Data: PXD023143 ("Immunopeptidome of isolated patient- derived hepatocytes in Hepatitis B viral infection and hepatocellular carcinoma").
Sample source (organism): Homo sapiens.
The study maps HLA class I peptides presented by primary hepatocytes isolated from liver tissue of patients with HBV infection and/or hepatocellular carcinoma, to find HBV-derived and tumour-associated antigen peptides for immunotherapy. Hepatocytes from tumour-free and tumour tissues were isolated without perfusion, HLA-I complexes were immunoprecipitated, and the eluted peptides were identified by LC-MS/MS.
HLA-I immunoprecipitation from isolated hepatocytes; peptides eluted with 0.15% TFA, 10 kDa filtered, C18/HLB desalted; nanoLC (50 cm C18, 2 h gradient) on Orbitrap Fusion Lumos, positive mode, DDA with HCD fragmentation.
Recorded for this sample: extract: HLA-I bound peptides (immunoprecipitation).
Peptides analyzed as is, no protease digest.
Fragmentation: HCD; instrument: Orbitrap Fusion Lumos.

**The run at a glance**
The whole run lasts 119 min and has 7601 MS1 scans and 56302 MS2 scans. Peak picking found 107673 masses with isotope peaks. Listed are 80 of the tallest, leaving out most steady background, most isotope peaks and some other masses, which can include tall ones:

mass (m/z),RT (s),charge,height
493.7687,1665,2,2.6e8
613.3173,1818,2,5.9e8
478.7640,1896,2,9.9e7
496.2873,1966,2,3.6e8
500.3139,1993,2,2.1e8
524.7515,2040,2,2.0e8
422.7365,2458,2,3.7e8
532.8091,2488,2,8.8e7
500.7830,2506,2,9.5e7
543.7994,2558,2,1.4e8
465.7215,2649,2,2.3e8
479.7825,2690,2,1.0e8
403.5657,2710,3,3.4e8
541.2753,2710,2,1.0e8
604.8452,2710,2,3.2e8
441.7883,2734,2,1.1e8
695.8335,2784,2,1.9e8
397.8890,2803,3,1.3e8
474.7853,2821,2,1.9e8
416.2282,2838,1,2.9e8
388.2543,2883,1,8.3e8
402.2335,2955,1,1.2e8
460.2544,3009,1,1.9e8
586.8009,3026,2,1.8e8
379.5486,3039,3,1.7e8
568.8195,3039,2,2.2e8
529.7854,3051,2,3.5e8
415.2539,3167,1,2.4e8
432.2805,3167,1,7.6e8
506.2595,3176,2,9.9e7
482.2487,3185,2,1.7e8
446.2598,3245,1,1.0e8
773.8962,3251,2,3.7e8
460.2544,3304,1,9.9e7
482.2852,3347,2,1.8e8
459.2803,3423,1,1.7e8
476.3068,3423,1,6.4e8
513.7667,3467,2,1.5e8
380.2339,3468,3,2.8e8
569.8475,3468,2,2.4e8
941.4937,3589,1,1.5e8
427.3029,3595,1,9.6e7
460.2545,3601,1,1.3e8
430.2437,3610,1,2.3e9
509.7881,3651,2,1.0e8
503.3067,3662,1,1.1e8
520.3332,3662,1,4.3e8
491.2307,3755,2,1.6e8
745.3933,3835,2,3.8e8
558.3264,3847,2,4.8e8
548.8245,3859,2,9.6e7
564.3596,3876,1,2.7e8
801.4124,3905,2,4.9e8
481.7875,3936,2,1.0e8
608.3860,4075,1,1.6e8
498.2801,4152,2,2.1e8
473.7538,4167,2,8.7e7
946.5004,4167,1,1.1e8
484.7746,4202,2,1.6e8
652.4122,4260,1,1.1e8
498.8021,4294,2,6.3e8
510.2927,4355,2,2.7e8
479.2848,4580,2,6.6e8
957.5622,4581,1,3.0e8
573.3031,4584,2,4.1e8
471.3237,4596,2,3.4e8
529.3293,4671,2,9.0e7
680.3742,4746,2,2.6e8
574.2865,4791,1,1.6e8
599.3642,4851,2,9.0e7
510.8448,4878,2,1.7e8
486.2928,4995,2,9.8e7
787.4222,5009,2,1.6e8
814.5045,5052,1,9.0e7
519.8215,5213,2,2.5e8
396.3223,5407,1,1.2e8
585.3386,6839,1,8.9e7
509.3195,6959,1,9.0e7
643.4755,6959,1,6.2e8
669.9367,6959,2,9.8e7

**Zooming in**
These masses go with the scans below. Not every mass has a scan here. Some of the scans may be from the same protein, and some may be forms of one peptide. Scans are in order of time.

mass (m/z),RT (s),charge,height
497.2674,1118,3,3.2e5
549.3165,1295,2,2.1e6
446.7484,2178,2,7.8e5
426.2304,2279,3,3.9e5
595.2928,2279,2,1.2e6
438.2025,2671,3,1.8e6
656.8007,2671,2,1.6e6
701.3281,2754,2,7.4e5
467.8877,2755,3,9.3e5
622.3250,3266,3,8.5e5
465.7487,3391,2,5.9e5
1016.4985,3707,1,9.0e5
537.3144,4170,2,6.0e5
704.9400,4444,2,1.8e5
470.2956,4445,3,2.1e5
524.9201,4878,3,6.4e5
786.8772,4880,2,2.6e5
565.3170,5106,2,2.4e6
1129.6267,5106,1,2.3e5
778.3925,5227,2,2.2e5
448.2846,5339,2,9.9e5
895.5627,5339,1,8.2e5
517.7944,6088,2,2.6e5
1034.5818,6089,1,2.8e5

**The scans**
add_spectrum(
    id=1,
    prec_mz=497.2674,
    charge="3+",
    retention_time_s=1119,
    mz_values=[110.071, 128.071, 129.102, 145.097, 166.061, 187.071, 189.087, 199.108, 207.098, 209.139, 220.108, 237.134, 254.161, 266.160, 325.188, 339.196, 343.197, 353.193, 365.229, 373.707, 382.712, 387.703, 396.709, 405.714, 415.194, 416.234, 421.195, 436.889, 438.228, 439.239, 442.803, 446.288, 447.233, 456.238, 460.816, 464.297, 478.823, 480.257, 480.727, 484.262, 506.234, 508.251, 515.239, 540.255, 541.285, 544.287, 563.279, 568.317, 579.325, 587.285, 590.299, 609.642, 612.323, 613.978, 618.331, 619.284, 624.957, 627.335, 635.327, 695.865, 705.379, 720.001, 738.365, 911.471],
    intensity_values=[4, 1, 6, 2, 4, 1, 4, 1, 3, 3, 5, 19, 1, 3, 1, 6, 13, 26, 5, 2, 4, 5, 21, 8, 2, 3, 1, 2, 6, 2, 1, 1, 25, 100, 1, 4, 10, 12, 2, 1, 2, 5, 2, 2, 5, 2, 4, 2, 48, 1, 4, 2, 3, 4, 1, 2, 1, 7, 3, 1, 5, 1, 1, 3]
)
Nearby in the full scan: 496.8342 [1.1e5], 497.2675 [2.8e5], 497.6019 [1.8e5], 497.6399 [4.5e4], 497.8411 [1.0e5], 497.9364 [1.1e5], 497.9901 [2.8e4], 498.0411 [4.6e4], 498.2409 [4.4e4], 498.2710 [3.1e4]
Peak assignments: 110.071 [Imm-H]; 187.071 [DA internal]; 189.087 [y2-H2O]; 207.098 [y2]; 209.139 [a2]; 237.134 [b2]; 254.161 [PR internal]; 266.160 [HK internal]; 343.197 [KVD internal]; 365.229 [b3]; 415.194 [y4]; 446.288 [b4-H2O]; 447.233 [y8-H2O++]; 456.238 [y8++]; 464.297 [b4]; 480.257 [HKVD internal]; 568.317 [PRKDA internal]; 579.325 [b5]; 618.331 [y11-H2O++]; 627.335 [y11++]; 695.865 [y12++]; 705.379 [PRKDAH internal]; 911.471 [y8]
Top candidate: VHKVDPRKDAHST (99%)
Source protein: Protein NipSnap homolog 1 (NIPSNAP1, Q9BPW8)

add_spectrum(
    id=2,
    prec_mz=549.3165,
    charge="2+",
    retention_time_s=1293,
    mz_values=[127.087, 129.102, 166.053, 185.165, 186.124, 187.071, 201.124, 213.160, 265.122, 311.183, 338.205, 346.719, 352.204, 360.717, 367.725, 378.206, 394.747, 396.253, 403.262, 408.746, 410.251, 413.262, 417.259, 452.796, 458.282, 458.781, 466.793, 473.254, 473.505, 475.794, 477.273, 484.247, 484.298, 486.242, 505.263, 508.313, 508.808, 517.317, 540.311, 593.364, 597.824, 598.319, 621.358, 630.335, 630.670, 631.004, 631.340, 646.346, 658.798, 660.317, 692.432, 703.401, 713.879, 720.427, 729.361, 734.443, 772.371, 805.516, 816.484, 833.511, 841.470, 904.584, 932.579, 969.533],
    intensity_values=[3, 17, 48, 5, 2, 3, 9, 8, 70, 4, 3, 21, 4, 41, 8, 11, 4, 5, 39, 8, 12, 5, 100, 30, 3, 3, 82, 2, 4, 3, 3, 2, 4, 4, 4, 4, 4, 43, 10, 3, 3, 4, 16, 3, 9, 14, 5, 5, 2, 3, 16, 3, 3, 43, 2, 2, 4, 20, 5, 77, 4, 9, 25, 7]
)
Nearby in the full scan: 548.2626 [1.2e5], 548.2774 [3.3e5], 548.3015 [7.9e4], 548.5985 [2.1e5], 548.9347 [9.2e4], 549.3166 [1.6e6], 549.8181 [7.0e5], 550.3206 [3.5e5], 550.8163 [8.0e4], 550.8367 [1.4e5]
Peak assignments: 166.053 [y1]; 185.165 [VI-CO internal]; 201.124 [y2-CH4SO]; 213.160 [VI internal]; 265.122 [y2]; 311.183 [b5++]; 352.204 [b6-NH3++]; 360.717 [b6++]; 378.206 [y3]; 408.746 [b7-NH3++]; 413.262 [b3]; 417.259 [b7++]; 458.282 [b8-NH3++]; 458.781 [b8-NH3++ isotope]; 466.793 [b8++]; 477.273 [y4]; 484.298 [b4]; 517.317 [parent-CH4SO++]; 540.311 [parent-H2O++]; 593.364 [a5]; 621.358 [b5]; 692.432 [a6]; 703.401 [b6-NH3]; 720.427 [b6]; 805.516 [a7]; 816.484 [b7-NH3]; 833.511 [b7]; 841.470 [y7]; 904.584 [a8]; 932.579 [b8]; 969.533 [y8]
Top candidate: KQRAHVIVM(ox) (99%)
Source protein: Transitional endoplasmic reticulum ATPase (VCP, P55072)

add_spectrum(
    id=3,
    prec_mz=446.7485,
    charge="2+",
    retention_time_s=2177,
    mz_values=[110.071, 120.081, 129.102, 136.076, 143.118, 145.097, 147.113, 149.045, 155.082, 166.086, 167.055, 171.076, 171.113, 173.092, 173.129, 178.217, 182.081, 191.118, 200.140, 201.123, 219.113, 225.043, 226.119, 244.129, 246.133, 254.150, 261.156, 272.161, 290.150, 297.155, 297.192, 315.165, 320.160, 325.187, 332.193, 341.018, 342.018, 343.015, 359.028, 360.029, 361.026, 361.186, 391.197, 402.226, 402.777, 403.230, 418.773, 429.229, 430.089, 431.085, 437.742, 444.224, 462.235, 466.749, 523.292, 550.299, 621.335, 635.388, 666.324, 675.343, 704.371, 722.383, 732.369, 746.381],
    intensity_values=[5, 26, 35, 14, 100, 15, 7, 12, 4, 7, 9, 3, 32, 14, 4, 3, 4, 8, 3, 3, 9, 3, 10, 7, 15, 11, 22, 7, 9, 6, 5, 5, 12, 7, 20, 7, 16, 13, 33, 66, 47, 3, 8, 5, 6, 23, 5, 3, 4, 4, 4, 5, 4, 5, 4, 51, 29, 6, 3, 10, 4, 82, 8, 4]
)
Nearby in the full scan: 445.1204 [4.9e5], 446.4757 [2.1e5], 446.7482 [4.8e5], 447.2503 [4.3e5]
Peak assignments: 120.081 [Imm-F]; 129.102 [y1-H2O]; 143.118 [a2]; 145.097 [TA-CO internal]; 147.113 [y1]; 155.082 [TA-H2O internal]; 171.113 [b2]; 173.092 [TA internal]; 173.129 [VT-CO internal]; 191.118 [AF-CO internal]; 201.123 [VT internal]; 219.113 [AF internal]; 244.129 [y2-NH3]; 254.150 [b3-H2O]; 261.156 [y2]; 272.161 [b3]; 290.150 [AFA internal]; 315.165 [y3-NH3]; 320.160 [TAF internal]; 325.187 [b4-H2O]; 332.193 [y3]; 361.186 [AFAA internal]; 391.197 [TAFA internal]; 402.226 [y8-H2O++]; 403.230 [y4]; 437.742 [parent-H2O++]; 550.299 [y5]; 621.335 [y6]; 704.371 [y7-H2O]; 722.383 [y7]; 746.381 [b8]
Top candidate: AVTAFAANK (99%)
Source protein: Aldehyde oxidase (AOX1, Q06278)

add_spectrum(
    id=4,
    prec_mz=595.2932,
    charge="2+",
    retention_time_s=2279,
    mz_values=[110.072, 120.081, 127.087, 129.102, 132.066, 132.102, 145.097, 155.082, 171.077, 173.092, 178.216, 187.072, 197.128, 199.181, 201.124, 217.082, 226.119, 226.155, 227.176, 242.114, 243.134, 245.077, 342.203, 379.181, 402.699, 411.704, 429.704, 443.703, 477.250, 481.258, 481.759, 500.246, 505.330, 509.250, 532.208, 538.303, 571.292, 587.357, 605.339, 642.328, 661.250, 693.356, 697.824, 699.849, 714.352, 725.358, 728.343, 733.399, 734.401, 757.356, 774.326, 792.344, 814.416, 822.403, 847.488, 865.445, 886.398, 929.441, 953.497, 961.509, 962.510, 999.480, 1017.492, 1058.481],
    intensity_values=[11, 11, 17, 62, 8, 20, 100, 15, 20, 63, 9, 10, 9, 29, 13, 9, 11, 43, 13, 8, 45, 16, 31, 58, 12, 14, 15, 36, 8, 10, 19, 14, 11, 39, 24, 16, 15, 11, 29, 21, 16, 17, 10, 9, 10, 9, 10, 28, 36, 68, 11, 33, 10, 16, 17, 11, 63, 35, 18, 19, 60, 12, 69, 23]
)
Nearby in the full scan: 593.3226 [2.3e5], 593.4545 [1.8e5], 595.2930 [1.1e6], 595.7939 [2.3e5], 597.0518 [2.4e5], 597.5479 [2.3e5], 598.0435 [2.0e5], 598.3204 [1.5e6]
Peak assignments: 132.102 [y1]; 145.097 [a2]; 155.082 [b2-H2O]; 173.092 [b2]; 243.134 [y2-H2O]; 477.250 [y9-CH4SO++]; 500.246 [y9-H2O++]; 509.250 [y9++]; 532.208 [PTM(ox)AD internal]; 571.292 [PKPTM(ox) internal]; 642.328 [PKPTM(ox)A internal]; 661.250 [PTM(ox)ADE internal]; 728.343 [y7-CH4SO]; 774.326 [y7-H2O]; 792.344 [y7]; 814.416 [b8]; 865.445 [b9-CH4SO]; 929.441 [b9]; 953.497 [y9-CH4SO]; 999.480 [y9-H2O]; 1017.492 [y9]; 1058.481 [b10]
Top candidate: TAPKPTM(ox)ADEL (99%)
Source protein: Glycine amidinotransferase, mitochondrial (GATM, P50440)

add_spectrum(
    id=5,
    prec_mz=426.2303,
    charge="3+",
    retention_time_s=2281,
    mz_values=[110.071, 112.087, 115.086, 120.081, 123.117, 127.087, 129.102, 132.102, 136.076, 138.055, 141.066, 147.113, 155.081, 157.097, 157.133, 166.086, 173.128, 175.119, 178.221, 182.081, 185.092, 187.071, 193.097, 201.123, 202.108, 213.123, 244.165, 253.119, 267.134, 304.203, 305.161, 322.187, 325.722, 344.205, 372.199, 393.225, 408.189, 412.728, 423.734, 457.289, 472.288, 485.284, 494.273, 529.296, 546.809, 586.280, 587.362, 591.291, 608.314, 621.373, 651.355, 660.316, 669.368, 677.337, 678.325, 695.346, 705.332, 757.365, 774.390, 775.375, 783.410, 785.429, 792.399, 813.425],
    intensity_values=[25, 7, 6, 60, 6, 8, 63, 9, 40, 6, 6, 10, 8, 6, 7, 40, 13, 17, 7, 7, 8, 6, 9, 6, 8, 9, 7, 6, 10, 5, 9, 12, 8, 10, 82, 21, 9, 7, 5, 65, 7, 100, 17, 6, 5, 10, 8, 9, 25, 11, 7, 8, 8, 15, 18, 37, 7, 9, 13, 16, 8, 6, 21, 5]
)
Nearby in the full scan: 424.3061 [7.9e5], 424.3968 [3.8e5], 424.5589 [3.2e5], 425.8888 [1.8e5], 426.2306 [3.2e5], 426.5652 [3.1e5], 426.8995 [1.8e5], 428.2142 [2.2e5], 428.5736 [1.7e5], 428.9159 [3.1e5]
Peak assignments: 112.087 [Imm-R-NH3]; 120.081 [Imm-F]; 157.097 [PS-CO internal]; 175.119 [y1]; 185.092 [PS internal]; 305.161 [y2-NH3]; 322.187 [y2]; 344.205 [a3]; 372.199 [b3]; 393.225 [y3]; 457.289 [a4]; 485.284 [b4]; 494.273 [y4]; 591.291 [y5-NH3]; 608.314 [y5]; 651.355 [b6-H2O]; 669.368 [b6]; 677.337 [y6-H2O]; 678.325 [y6-NH3]; 695.346 [y6]; 774.390 [y7-H2O]; 775.375 [y7-NH3]; 783.410 [b7]; 792.399 [y7]
Top candidate: RTNLPSNTAFR (99%)
Source protein: Aldehyde oxidase (AOX1, Q06278)

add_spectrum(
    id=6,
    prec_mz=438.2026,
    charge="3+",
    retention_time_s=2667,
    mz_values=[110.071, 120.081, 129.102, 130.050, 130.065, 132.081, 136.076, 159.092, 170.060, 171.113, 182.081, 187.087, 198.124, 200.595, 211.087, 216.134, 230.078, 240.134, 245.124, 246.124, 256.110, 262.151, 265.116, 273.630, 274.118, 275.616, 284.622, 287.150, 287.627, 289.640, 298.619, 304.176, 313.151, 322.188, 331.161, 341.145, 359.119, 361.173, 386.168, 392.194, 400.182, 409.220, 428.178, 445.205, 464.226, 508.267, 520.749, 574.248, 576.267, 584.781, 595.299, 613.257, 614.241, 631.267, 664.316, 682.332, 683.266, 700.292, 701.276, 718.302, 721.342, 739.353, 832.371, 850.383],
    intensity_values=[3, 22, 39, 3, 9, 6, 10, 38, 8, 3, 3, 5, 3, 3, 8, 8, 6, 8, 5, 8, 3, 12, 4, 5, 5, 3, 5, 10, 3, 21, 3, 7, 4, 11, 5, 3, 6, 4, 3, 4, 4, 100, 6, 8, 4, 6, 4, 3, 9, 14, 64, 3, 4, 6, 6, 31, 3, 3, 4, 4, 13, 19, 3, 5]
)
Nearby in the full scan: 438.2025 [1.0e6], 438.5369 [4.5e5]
Peak assignments: 120.081 [Imm-F]; 159.092 [Imm-W]; 198.124 [b2-H2O]; 216.134 [b2]; 230.078 [DN internal]; 245.124 [y2-NH3]; 246.124 [SW-CO internal]; 256.110 [SW-H2O internal]; 262.151 [y2]; 274.118 [SW internal]; 287.627 [b5++]; 289.640 [y4-NH3++]; 304.176 [FR internal]; 313.151 [b3-H2O]; 331.161 [b3]; 359.119 [DNE internal]; 361.173 [y6-H2O++]; 392.194 [y3-NH3]; 409.220 [y3]; 428.178 [b4-NH3]; 445.205 [b4]; 574.248 [b5]; 595.299 [y4]; 613.257 [b6-H2O]; 614.241 [b6-NH3]; 631.267 [b6]; 664.316 [y5-H2O]; 682.332 [y5]; 700.292 [b7-H2O]; 701.276 [b7-NH3]; 718.302 [b7]; 721.342 [y6-H2O]; 739.353 [y6]; 850.383 [y7-H2O]
Top candidate: SKDNEGSWFRS (95%)
Source protein: Protein NipSnap homolog 1 (NIPSNAP1, Q9BPW8)

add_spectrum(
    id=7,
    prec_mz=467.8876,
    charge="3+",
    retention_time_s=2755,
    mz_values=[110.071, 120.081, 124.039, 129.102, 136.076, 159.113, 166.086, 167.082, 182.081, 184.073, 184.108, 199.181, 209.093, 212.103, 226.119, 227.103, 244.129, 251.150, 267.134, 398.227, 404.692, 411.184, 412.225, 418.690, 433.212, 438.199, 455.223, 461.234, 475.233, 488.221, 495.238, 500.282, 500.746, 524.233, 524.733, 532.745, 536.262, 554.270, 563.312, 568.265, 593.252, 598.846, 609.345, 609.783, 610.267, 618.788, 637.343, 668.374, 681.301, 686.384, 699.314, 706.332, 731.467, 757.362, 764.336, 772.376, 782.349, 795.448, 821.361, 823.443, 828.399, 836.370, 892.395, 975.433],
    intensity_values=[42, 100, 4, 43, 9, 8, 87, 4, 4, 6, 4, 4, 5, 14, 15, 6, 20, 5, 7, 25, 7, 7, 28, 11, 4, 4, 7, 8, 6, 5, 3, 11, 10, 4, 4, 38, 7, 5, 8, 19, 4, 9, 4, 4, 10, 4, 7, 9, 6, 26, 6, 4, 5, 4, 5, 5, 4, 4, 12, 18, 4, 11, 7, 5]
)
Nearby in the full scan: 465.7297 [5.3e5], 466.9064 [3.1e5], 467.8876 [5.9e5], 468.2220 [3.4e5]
Peak assignments: 110.071 [Imm-H]; 120.081 [Imm-F]; 166.086 [y1]; 184.108 [PN-CO internal]; 212.103 [PN internal]; 226.119 [b2-H2O]; 227.103 [b2-NH3]; 244.129 [b2]; 251.150 [HI internal]; 267.134 [y2]; 418.690 [b7++]; 438.199 [b4-NH3]; 455.223 [b4]; 475.233 [b8++]; 495.238 [PM(ox)HI internal]; 524.233 [b9-NH3++]; 524.733 [b9-NH3++ isotope]; 532.745 [b9++]; 568.265 [b10++]; 593.252 [PNPM(ox)H internal]; 609.783 [b11-H2O++]; 610.267 [PM(ox)HID internal]; 618.788 [b11++]; 681.301 [b6-H2O]; 699.314 [b6]; 706.332 [PNPM(ox)HI internal]; 772.376 [b7-CH4SO]; 836.370 [b7]
Top candidate: KDPNPM(ox)HIDATF (99%)
Source protein: Glycine amidinotransferase, mitochondrial (GATM, P50440)

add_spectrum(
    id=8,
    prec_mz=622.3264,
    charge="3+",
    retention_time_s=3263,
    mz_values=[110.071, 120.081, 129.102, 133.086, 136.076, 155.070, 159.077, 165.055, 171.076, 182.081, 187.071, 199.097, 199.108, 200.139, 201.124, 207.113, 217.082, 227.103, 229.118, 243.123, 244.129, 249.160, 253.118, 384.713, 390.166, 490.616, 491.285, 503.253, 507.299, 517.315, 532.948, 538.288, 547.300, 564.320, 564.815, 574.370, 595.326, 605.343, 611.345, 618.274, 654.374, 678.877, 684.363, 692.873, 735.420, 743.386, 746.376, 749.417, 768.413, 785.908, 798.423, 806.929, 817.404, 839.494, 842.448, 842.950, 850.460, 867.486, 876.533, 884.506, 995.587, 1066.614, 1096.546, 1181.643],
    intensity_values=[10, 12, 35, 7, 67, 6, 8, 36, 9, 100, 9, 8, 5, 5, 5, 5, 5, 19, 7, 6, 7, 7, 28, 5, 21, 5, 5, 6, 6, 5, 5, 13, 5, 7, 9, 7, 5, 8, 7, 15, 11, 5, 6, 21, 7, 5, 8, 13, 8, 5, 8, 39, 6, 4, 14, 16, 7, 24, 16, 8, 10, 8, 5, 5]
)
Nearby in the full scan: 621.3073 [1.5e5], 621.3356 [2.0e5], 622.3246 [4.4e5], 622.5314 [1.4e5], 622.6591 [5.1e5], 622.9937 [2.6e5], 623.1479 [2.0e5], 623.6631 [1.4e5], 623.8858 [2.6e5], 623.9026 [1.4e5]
Peak assignments: 110.071 [Imm-H]; 120.081 [Imm-F]; 136.076 [Imm-Y]; 159.077 [DA-CO internal]; 182.081 [y1]; 187.071 [DA internal]; 199.108 [PE-CO internal]; 201.124 [LD-CO internal]; 227.103 [PE internal]; 229.118 [LD internal]; 253.118 [y2]; 384.713 [b6++]; 390.166 [PEY internal]; 503.253 [PEYL internal]; 517.315 [b4]; 611.345 [b10++]; 618.274 [PEYLD internal]; 654.374 [b5]; 684.363 [b11-NH3++]; 692.873 [b11++]; 749.417 [b12++]; 768.413 [b6]; 798.423 [b13-NH3++]; 806.929 [b13++]; 839.494 [a7]; 842.448 [b14++]; 842.950 [b14++ isotope]; 850.460 [b7-NH3]; 867.486 [b7]; 995.587 [b8]
Top candidate: KIQFHNVKPEYLDAY (99%)
Source protein: Protein NipSnap homolog 1 (NIPSNAP1, Q9BPW8)

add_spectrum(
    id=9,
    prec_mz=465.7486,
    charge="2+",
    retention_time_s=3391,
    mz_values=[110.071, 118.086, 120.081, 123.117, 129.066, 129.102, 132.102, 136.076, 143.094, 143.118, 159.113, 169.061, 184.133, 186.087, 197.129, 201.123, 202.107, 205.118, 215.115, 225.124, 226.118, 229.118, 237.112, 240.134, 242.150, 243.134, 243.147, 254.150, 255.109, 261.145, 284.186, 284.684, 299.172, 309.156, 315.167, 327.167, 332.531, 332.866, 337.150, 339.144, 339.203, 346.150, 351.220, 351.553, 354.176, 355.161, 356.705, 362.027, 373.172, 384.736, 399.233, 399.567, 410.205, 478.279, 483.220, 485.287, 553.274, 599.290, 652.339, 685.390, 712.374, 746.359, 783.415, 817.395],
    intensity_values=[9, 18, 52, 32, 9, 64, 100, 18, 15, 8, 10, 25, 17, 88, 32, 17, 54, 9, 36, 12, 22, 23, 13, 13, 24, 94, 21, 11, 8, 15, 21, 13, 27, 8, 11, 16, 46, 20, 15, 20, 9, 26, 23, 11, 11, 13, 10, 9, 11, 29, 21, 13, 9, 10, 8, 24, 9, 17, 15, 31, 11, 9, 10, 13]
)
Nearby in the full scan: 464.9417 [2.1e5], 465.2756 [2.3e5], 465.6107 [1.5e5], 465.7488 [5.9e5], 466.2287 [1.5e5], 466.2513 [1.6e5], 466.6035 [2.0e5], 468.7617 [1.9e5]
Peak assignments: 132.102 [y1]; 169.061 [b2-NH3]; 186.087 [b2]; 243.134 [y2-H2O]; 261.145 [y2]; 299.172 [b3]; 373.172 [GSVE internal]; 410.205 [b4-NH3]; 553.274 [b6-H2O]; 652.339 [b7-H2O]
Top candidate: GQIQGSVEL (95%)
Source protein: Gasdermin-D (GSDMD, P57764)

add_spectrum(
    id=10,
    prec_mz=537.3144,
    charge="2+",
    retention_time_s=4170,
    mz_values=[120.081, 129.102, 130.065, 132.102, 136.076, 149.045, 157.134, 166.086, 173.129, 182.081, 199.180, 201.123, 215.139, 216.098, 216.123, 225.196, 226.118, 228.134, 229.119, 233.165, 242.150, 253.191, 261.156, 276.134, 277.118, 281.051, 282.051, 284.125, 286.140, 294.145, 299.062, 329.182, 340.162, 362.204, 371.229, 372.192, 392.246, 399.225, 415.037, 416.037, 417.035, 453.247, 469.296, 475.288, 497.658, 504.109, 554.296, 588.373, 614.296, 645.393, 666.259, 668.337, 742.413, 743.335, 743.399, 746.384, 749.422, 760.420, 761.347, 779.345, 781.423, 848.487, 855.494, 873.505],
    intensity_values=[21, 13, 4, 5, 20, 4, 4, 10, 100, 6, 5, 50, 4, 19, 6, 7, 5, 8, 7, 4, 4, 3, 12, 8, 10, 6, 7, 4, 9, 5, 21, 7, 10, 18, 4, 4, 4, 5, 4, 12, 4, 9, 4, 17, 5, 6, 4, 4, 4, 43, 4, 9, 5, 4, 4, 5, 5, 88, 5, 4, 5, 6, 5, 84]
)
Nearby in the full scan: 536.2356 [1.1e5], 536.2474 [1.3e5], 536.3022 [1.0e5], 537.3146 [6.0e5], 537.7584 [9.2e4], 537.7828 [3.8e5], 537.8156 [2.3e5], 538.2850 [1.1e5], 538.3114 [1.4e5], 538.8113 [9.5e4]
Peak assignments: 129.102 [y1-H2O]; 173.129 [a2]; 201.123 [b2]; 215.139 [LT internal]; 216.098 [TN internal]; 229.119 [ID internal]; 261.156 [y2]; 286.140 [IDG internal]; 329.182 [LTN internal]; 362.204 [y3]; 399.225 [LIDG internal]; 475.288 [y4]; 588.373 [y5]; 645.393 [y6]; 742.413 [y7-H2O]; 743.399 [y7-NH3]; 760.420 [y7]; 855.494 [y8-H2O]; 873.505 [y8]
Top candidate: SLIDGILTNK (99%)
Source protein: 17-beta-hydroxysteroid dehydrogenase 13 (HSD17B13, Q7Z5P4)

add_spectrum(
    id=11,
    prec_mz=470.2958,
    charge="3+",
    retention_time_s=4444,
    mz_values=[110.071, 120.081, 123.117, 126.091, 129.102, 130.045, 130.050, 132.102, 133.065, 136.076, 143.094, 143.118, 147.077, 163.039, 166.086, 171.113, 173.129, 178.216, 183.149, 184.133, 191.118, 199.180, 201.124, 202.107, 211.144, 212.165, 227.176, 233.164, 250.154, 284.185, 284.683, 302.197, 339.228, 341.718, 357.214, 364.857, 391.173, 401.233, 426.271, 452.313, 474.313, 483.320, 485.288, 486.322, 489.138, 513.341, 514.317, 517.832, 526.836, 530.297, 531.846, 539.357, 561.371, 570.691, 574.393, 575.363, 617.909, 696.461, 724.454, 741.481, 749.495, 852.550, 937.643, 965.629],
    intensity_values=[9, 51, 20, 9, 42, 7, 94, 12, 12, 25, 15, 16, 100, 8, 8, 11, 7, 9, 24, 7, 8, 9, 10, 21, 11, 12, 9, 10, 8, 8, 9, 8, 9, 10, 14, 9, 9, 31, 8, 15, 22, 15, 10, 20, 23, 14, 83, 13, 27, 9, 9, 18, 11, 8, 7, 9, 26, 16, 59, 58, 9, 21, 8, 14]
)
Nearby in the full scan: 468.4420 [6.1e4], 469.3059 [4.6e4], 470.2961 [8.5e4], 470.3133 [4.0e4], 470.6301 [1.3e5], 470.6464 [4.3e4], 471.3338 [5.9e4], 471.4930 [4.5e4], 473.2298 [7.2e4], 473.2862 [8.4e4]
Peak assignments: 130.050 [y1-NH3]; 147.077 [y1]; 173.129 [IS-CO internal]; 183.149 [IP-CO internal]; 201.124 [IS internal]; 211.144 [IP internal]; 357.214 [y3]; 401.233 [b3]; 426.271 [KISP internal]; 474.313 [b8-H2O++]; 483.320 [b8++]; 486.322 [a4]; 514.317 [b4]; 517.832 [b9-H2O++]; 526.836 [b9++]; 539.357 [PLKIS internal]; 575.363 [b10++]; 696.461 [a6]; 724.454 [b6]; 852.550 [b7]; 937.643 [a8]; 965.629 [b8]
Top candidate: RIMIPLKISPLQ (99%)
Source protein: Protein NipSnap homolog 1 (NIPSNAP1, Q9BPW8)

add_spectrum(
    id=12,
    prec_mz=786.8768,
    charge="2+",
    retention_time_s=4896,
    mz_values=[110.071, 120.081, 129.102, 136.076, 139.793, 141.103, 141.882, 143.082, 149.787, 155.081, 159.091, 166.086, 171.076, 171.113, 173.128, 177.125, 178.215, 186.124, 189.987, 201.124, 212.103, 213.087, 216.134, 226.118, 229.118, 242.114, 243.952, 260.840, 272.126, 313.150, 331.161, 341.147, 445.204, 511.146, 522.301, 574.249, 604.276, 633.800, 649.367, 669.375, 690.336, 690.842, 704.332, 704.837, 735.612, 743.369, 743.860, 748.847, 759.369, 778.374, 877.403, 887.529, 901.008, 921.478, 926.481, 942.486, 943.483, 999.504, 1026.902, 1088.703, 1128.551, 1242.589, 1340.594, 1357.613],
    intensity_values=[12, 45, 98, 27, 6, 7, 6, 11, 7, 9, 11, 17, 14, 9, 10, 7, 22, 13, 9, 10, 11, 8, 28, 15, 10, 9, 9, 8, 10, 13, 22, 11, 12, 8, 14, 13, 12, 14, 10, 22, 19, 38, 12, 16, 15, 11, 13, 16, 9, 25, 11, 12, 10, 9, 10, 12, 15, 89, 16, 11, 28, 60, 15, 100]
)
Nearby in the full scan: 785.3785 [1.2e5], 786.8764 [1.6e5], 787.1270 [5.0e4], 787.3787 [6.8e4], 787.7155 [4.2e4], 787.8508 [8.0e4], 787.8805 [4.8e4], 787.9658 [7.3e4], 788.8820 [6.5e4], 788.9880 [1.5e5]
Compared with scan 6, this peptide measures about 260.15 Da heavier. The peaks in common include that scan's b2, b3, b4 and b5. Moved by the same mass: that scan's y2 to 522.301 (y4 here), y3 to 669.375 (y5 here), y5 to 942.486 (y7 here), y6 to 999.504 (y8 here).
Peak assignments: 120.081 [Imm-F]; 159.091 [Imm-W]; 166.086 [y1]; 173.128 [SL-CO internal]; 201.124 [SL internal]; 216.134 [b2]; 313.150 [b3-H2O]; 331.161 [b3]; 445.204 [b4]; 522.301 [y4]; 574.249 [b5]; 604.276 [b10++]; 669.375 [y5]; 704.332 [b12++]; 704.837 [b12++ isotope]; 743.369 [y12++]; 778.374 [parent-NH3++]; 942.486 [y7]; 999.504 [y8]; 1128.551 [y9]; 1242.589 [y10]; 1340.594 [y11-NH3]; 1357.613 [y11]
Top candidate: SKDNEGSWFRSLF (99%)
Source protein: Protein NipSnap homolog 1 (NIPSNAP1, Q9BPW8)

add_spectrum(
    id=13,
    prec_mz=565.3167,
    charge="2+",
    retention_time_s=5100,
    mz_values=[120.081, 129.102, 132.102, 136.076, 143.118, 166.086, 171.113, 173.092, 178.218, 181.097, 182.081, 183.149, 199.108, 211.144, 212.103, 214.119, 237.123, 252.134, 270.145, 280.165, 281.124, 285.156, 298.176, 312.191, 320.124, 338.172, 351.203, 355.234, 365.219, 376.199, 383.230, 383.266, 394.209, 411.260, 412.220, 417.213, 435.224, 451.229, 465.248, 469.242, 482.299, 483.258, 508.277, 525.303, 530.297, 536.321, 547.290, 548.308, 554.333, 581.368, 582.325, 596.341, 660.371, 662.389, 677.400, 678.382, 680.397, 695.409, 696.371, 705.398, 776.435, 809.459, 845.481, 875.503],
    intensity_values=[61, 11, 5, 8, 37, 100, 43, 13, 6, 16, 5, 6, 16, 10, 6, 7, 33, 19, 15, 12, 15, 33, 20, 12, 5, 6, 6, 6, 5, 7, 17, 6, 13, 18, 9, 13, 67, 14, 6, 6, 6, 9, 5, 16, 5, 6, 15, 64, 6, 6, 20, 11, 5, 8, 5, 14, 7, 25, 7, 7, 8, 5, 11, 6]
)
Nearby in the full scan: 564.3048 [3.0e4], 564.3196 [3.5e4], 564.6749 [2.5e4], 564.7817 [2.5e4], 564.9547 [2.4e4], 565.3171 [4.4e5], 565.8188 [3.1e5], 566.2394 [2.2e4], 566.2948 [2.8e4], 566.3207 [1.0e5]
Peak assignments: 120.081 [Imm-F]; 143.118 [a2]; 166.086 [y1]; 171.113 [b2]; 173.092 [TA internal]; 181.097 [PT-H2O internal]; 183.149 [LP-CO internal]; 199.108 [PT internal]; 211.144 [LP internal]; 212.103 [NP internal]; 214.119 [VN internal]; 237.123 [y2]; 252.134 [PTA-H2O internal]; 270.145 [PTA internal]; 280.165 [PSI-H2O internal]; 285.156 [b3]; 298.176 [PSI internal]; 312.191 [LPT internal]; 338.172 [y3]; 383.230 [LPTA internal]; 411.260 [PSIL internal]; 412.220 [NPSI internal]; 417.213 [y4-H2O]; 435.224 [y4]; 451.229 [b5-H2O]; 469.242 [b5]; 530.297 [y5-H2O]; 548.308 [y5]; 554.333 [a6]; 582.325 [b6]; 677.400 [b7-H2O]; 678.382 [b7-NH3]; 695.409 [b7]; 845.481 [y8]; 875.503 [b9-H2O]
Top candidate: AVNPSILPTAF (99%)
Source protein: Bax inhibitor 1 (TMBIM6, P55061)

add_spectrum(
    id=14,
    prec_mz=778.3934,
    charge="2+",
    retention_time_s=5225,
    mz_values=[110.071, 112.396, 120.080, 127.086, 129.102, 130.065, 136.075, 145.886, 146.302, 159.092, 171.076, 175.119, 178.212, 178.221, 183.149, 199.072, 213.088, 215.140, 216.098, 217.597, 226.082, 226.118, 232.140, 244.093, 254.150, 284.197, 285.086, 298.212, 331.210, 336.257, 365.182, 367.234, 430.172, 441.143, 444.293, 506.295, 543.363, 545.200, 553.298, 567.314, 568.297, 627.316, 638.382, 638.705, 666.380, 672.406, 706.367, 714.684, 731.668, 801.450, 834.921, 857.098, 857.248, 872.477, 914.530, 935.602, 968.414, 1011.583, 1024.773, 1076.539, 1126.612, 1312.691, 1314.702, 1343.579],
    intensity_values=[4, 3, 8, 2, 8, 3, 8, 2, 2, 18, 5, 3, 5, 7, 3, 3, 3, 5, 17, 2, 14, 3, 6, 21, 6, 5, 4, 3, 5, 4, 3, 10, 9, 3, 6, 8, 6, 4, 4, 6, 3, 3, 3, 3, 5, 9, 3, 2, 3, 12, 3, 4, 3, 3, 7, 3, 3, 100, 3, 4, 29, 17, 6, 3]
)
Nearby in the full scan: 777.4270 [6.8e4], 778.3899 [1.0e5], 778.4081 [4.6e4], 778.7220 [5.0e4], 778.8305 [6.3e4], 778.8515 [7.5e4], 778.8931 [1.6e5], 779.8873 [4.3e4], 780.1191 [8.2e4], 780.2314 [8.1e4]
Peak assignments: 159.092 [Imm-W]; 175.119 [y1]; 213.088 [DP internal]; 216.098 [a2]; 226.082 [b2-H2O]; 232.140 [y2]; 244.093 [b2]; 331.210 [y3]; 430.172 [b3]; 444.293 [y4]; 506.295 [y9++]; 543.363 [y5]; 545.200 [b4]; 568.297 [PLEEV internal]; 672.406 [y6]; 801.450 [y7]; 914.530 [y8]; 1011.583 [y9]; 1126.612 [y10]; 1312.691 [y11]
Top candidate: NEWDPLEEVIVGR (99%)
Source protein: Glycine amidinotransferase, mitochondrial (GATM, P50440)

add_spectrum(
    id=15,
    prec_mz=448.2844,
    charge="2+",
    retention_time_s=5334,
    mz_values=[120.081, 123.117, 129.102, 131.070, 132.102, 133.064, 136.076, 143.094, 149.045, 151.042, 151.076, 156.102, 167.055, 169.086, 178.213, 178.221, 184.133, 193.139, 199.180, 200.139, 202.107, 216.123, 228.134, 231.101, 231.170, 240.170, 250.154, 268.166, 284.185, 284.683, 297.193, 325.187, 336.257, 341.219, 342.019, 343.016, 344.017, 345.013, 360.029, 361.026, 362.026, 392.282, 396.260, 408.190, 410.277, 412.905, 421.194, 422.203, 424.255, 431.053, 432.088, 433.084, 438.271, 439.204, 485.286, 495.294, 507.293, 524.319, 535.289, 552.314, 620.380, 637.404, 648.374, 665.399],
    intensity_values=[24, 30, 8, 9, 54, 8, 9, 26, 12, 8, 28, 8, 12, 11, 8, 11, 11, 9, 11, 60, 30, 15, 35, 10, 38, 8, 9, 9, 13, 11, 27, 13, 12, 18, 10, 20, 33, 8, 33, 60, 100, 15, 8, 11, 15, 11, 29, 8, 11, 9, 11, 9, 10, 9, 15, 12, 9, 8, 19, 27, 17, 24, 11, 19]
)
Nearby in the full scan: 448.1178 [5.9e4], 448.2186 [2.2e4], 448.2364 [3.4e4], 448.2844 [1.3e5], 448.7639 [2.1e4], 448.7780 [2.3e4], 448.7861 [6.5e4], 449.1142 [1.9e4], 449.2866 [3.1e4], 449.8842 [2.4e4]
Peak assignments: 132.102 [y1]; 200.139 [a2]; 228.134 [b2]; 231.170 [y2]; 268.166 [IGP internal]; 325.187 [IGPG internal]; 341.219 [b3]; 495.294 [b5]; 524.319 [a6]; 535.289 [b6-NH3]; 552.314 [b6]; 637.404 [a7]; 648.374 [b7-NH3]; 665.399 [b7]
Top candidate: NIIGPGIVL (99%)
Source protein: Glycine amidinotransferase, mitochondrial (GATM, P50440)

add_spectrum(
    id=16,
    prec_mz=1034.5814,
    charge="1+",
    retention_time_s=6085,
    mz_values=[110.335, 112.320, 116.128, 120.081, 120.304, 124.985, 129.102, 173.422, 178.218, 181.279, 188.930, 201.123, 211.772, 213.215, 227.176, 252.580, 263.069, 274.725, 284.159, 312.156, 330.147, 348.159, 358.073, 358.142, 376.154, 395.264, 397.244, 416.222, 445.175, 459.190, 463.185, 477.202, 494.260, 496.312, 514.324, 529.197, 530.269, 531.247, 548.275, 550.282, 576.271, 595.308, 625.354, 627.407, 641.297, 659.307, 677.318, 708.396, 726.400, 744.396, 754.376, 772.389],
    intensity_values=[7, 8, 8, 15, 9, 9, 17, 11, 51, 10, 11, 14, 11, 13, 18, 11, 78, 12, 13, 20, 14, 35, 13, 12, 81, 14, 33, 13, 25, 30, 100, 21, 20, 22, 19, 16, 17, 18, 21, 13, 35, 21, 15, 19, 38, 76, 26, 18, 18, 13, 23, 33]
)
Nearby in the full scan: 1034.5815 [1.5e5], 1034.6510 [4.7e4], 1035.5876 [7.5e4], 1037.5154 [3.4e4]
Peak assignments: 201.123 [b2]; 227.176 [y2-H2O]; 284.159 [b3-CH4SO]; 348.159 [b3]; 376.154 [LM(ox)D internal]; 445.175 [b4-H2O]; 463.185 [b4]; 477.202 [M(ox)DLT internal]; 548.275 [a5]; 576.271 [b5]; 659.307 [b6-H2O]; 677.318 [b6]; 726.400 [b7-CH4SO]; 772.389 [b7-H2O]
Top candidate: SLM(ox)DLTLLL (99%)
Source protein: Tubulin-specific chaperone D (TBCD, Q9BTW9)

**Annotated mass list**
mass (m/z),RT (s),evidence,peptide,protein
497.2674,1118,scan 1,VHKVDPRKDAHST,NIPSNAP1
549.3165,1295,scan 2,KQRAHVIVM(ox),VCP
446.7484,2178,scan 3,AVTAFAANK,AOX1
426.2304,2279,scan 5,RTNLPSNTAFR,AOX1
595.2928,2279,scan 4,TAPKPTM(ox)ADEL,GATM
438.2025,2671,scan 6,SKDNEGSWFRS,NIPSNAP1
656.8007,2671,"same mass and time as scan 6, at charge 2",SKDNEGSWFRS,NIPSNAP1
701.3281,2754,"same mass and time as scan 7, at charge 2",KDPNPM(ox)HIDATF,GATM
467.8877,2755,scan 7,KDPNPM(ox)HIDATF,GATM
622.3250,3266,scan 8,KIQFHNVKPEYLDAY,NIPSNAP1
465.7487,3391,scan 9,GQIQGSVEL,GSDMD
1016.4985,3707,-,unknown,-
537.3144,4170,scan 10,SLIDGILTNK,HSD17B13
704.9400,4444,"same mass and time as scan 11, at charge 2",RIMIPLKISPLQ,NIPSNAP1
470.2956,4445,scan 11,RIMIPLKISPLQ,NIPSNAP1
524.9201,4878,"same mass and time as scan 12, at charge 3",SKDNEGSWFRSLF,NIPSNAP1
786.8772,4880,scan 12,SKDNEGSWFRSLF,NIPSNAP1
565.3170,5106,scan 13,AVNPSILPTAF,TMBIM6
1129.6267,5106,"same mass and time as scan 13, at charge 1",AVNPSILPTAF,TMBIM6
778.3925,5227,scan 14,NEWDPLEEVIVGR,GATM
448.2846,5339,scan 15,NIIGPGIVL,GATM
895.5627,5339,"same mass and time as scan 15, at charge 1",NIIGPGIVL,GATM
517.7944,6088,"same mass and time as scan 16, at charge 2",SLM(ox)DLTLLL,TBCD
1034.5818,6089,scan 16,SLM(ox)DLTLLL,TBCD

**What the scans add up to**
- Scans 1, 6, 8, 11 and 12: 5 peptides of Protein NipSnap homolog 1 (NIPSNAP1, Q9BPW8). These scans cover residues 36-61, 73-87 and 273-284 of its 284 residues.
- Scans 3 and 5: 2 peptides of Aldehyde oxidase (AOX1, Q06278). These scans cover residues 819-827 and 911-921 of its 1338 residues.
- Scans 4, 7, 14 and 15: 4 peptides of Glycine amidinotransferase, mitochondrial (GATM, P50440). These scans cover residues 70-82, 212-222 and 297-317 of its 423 residues.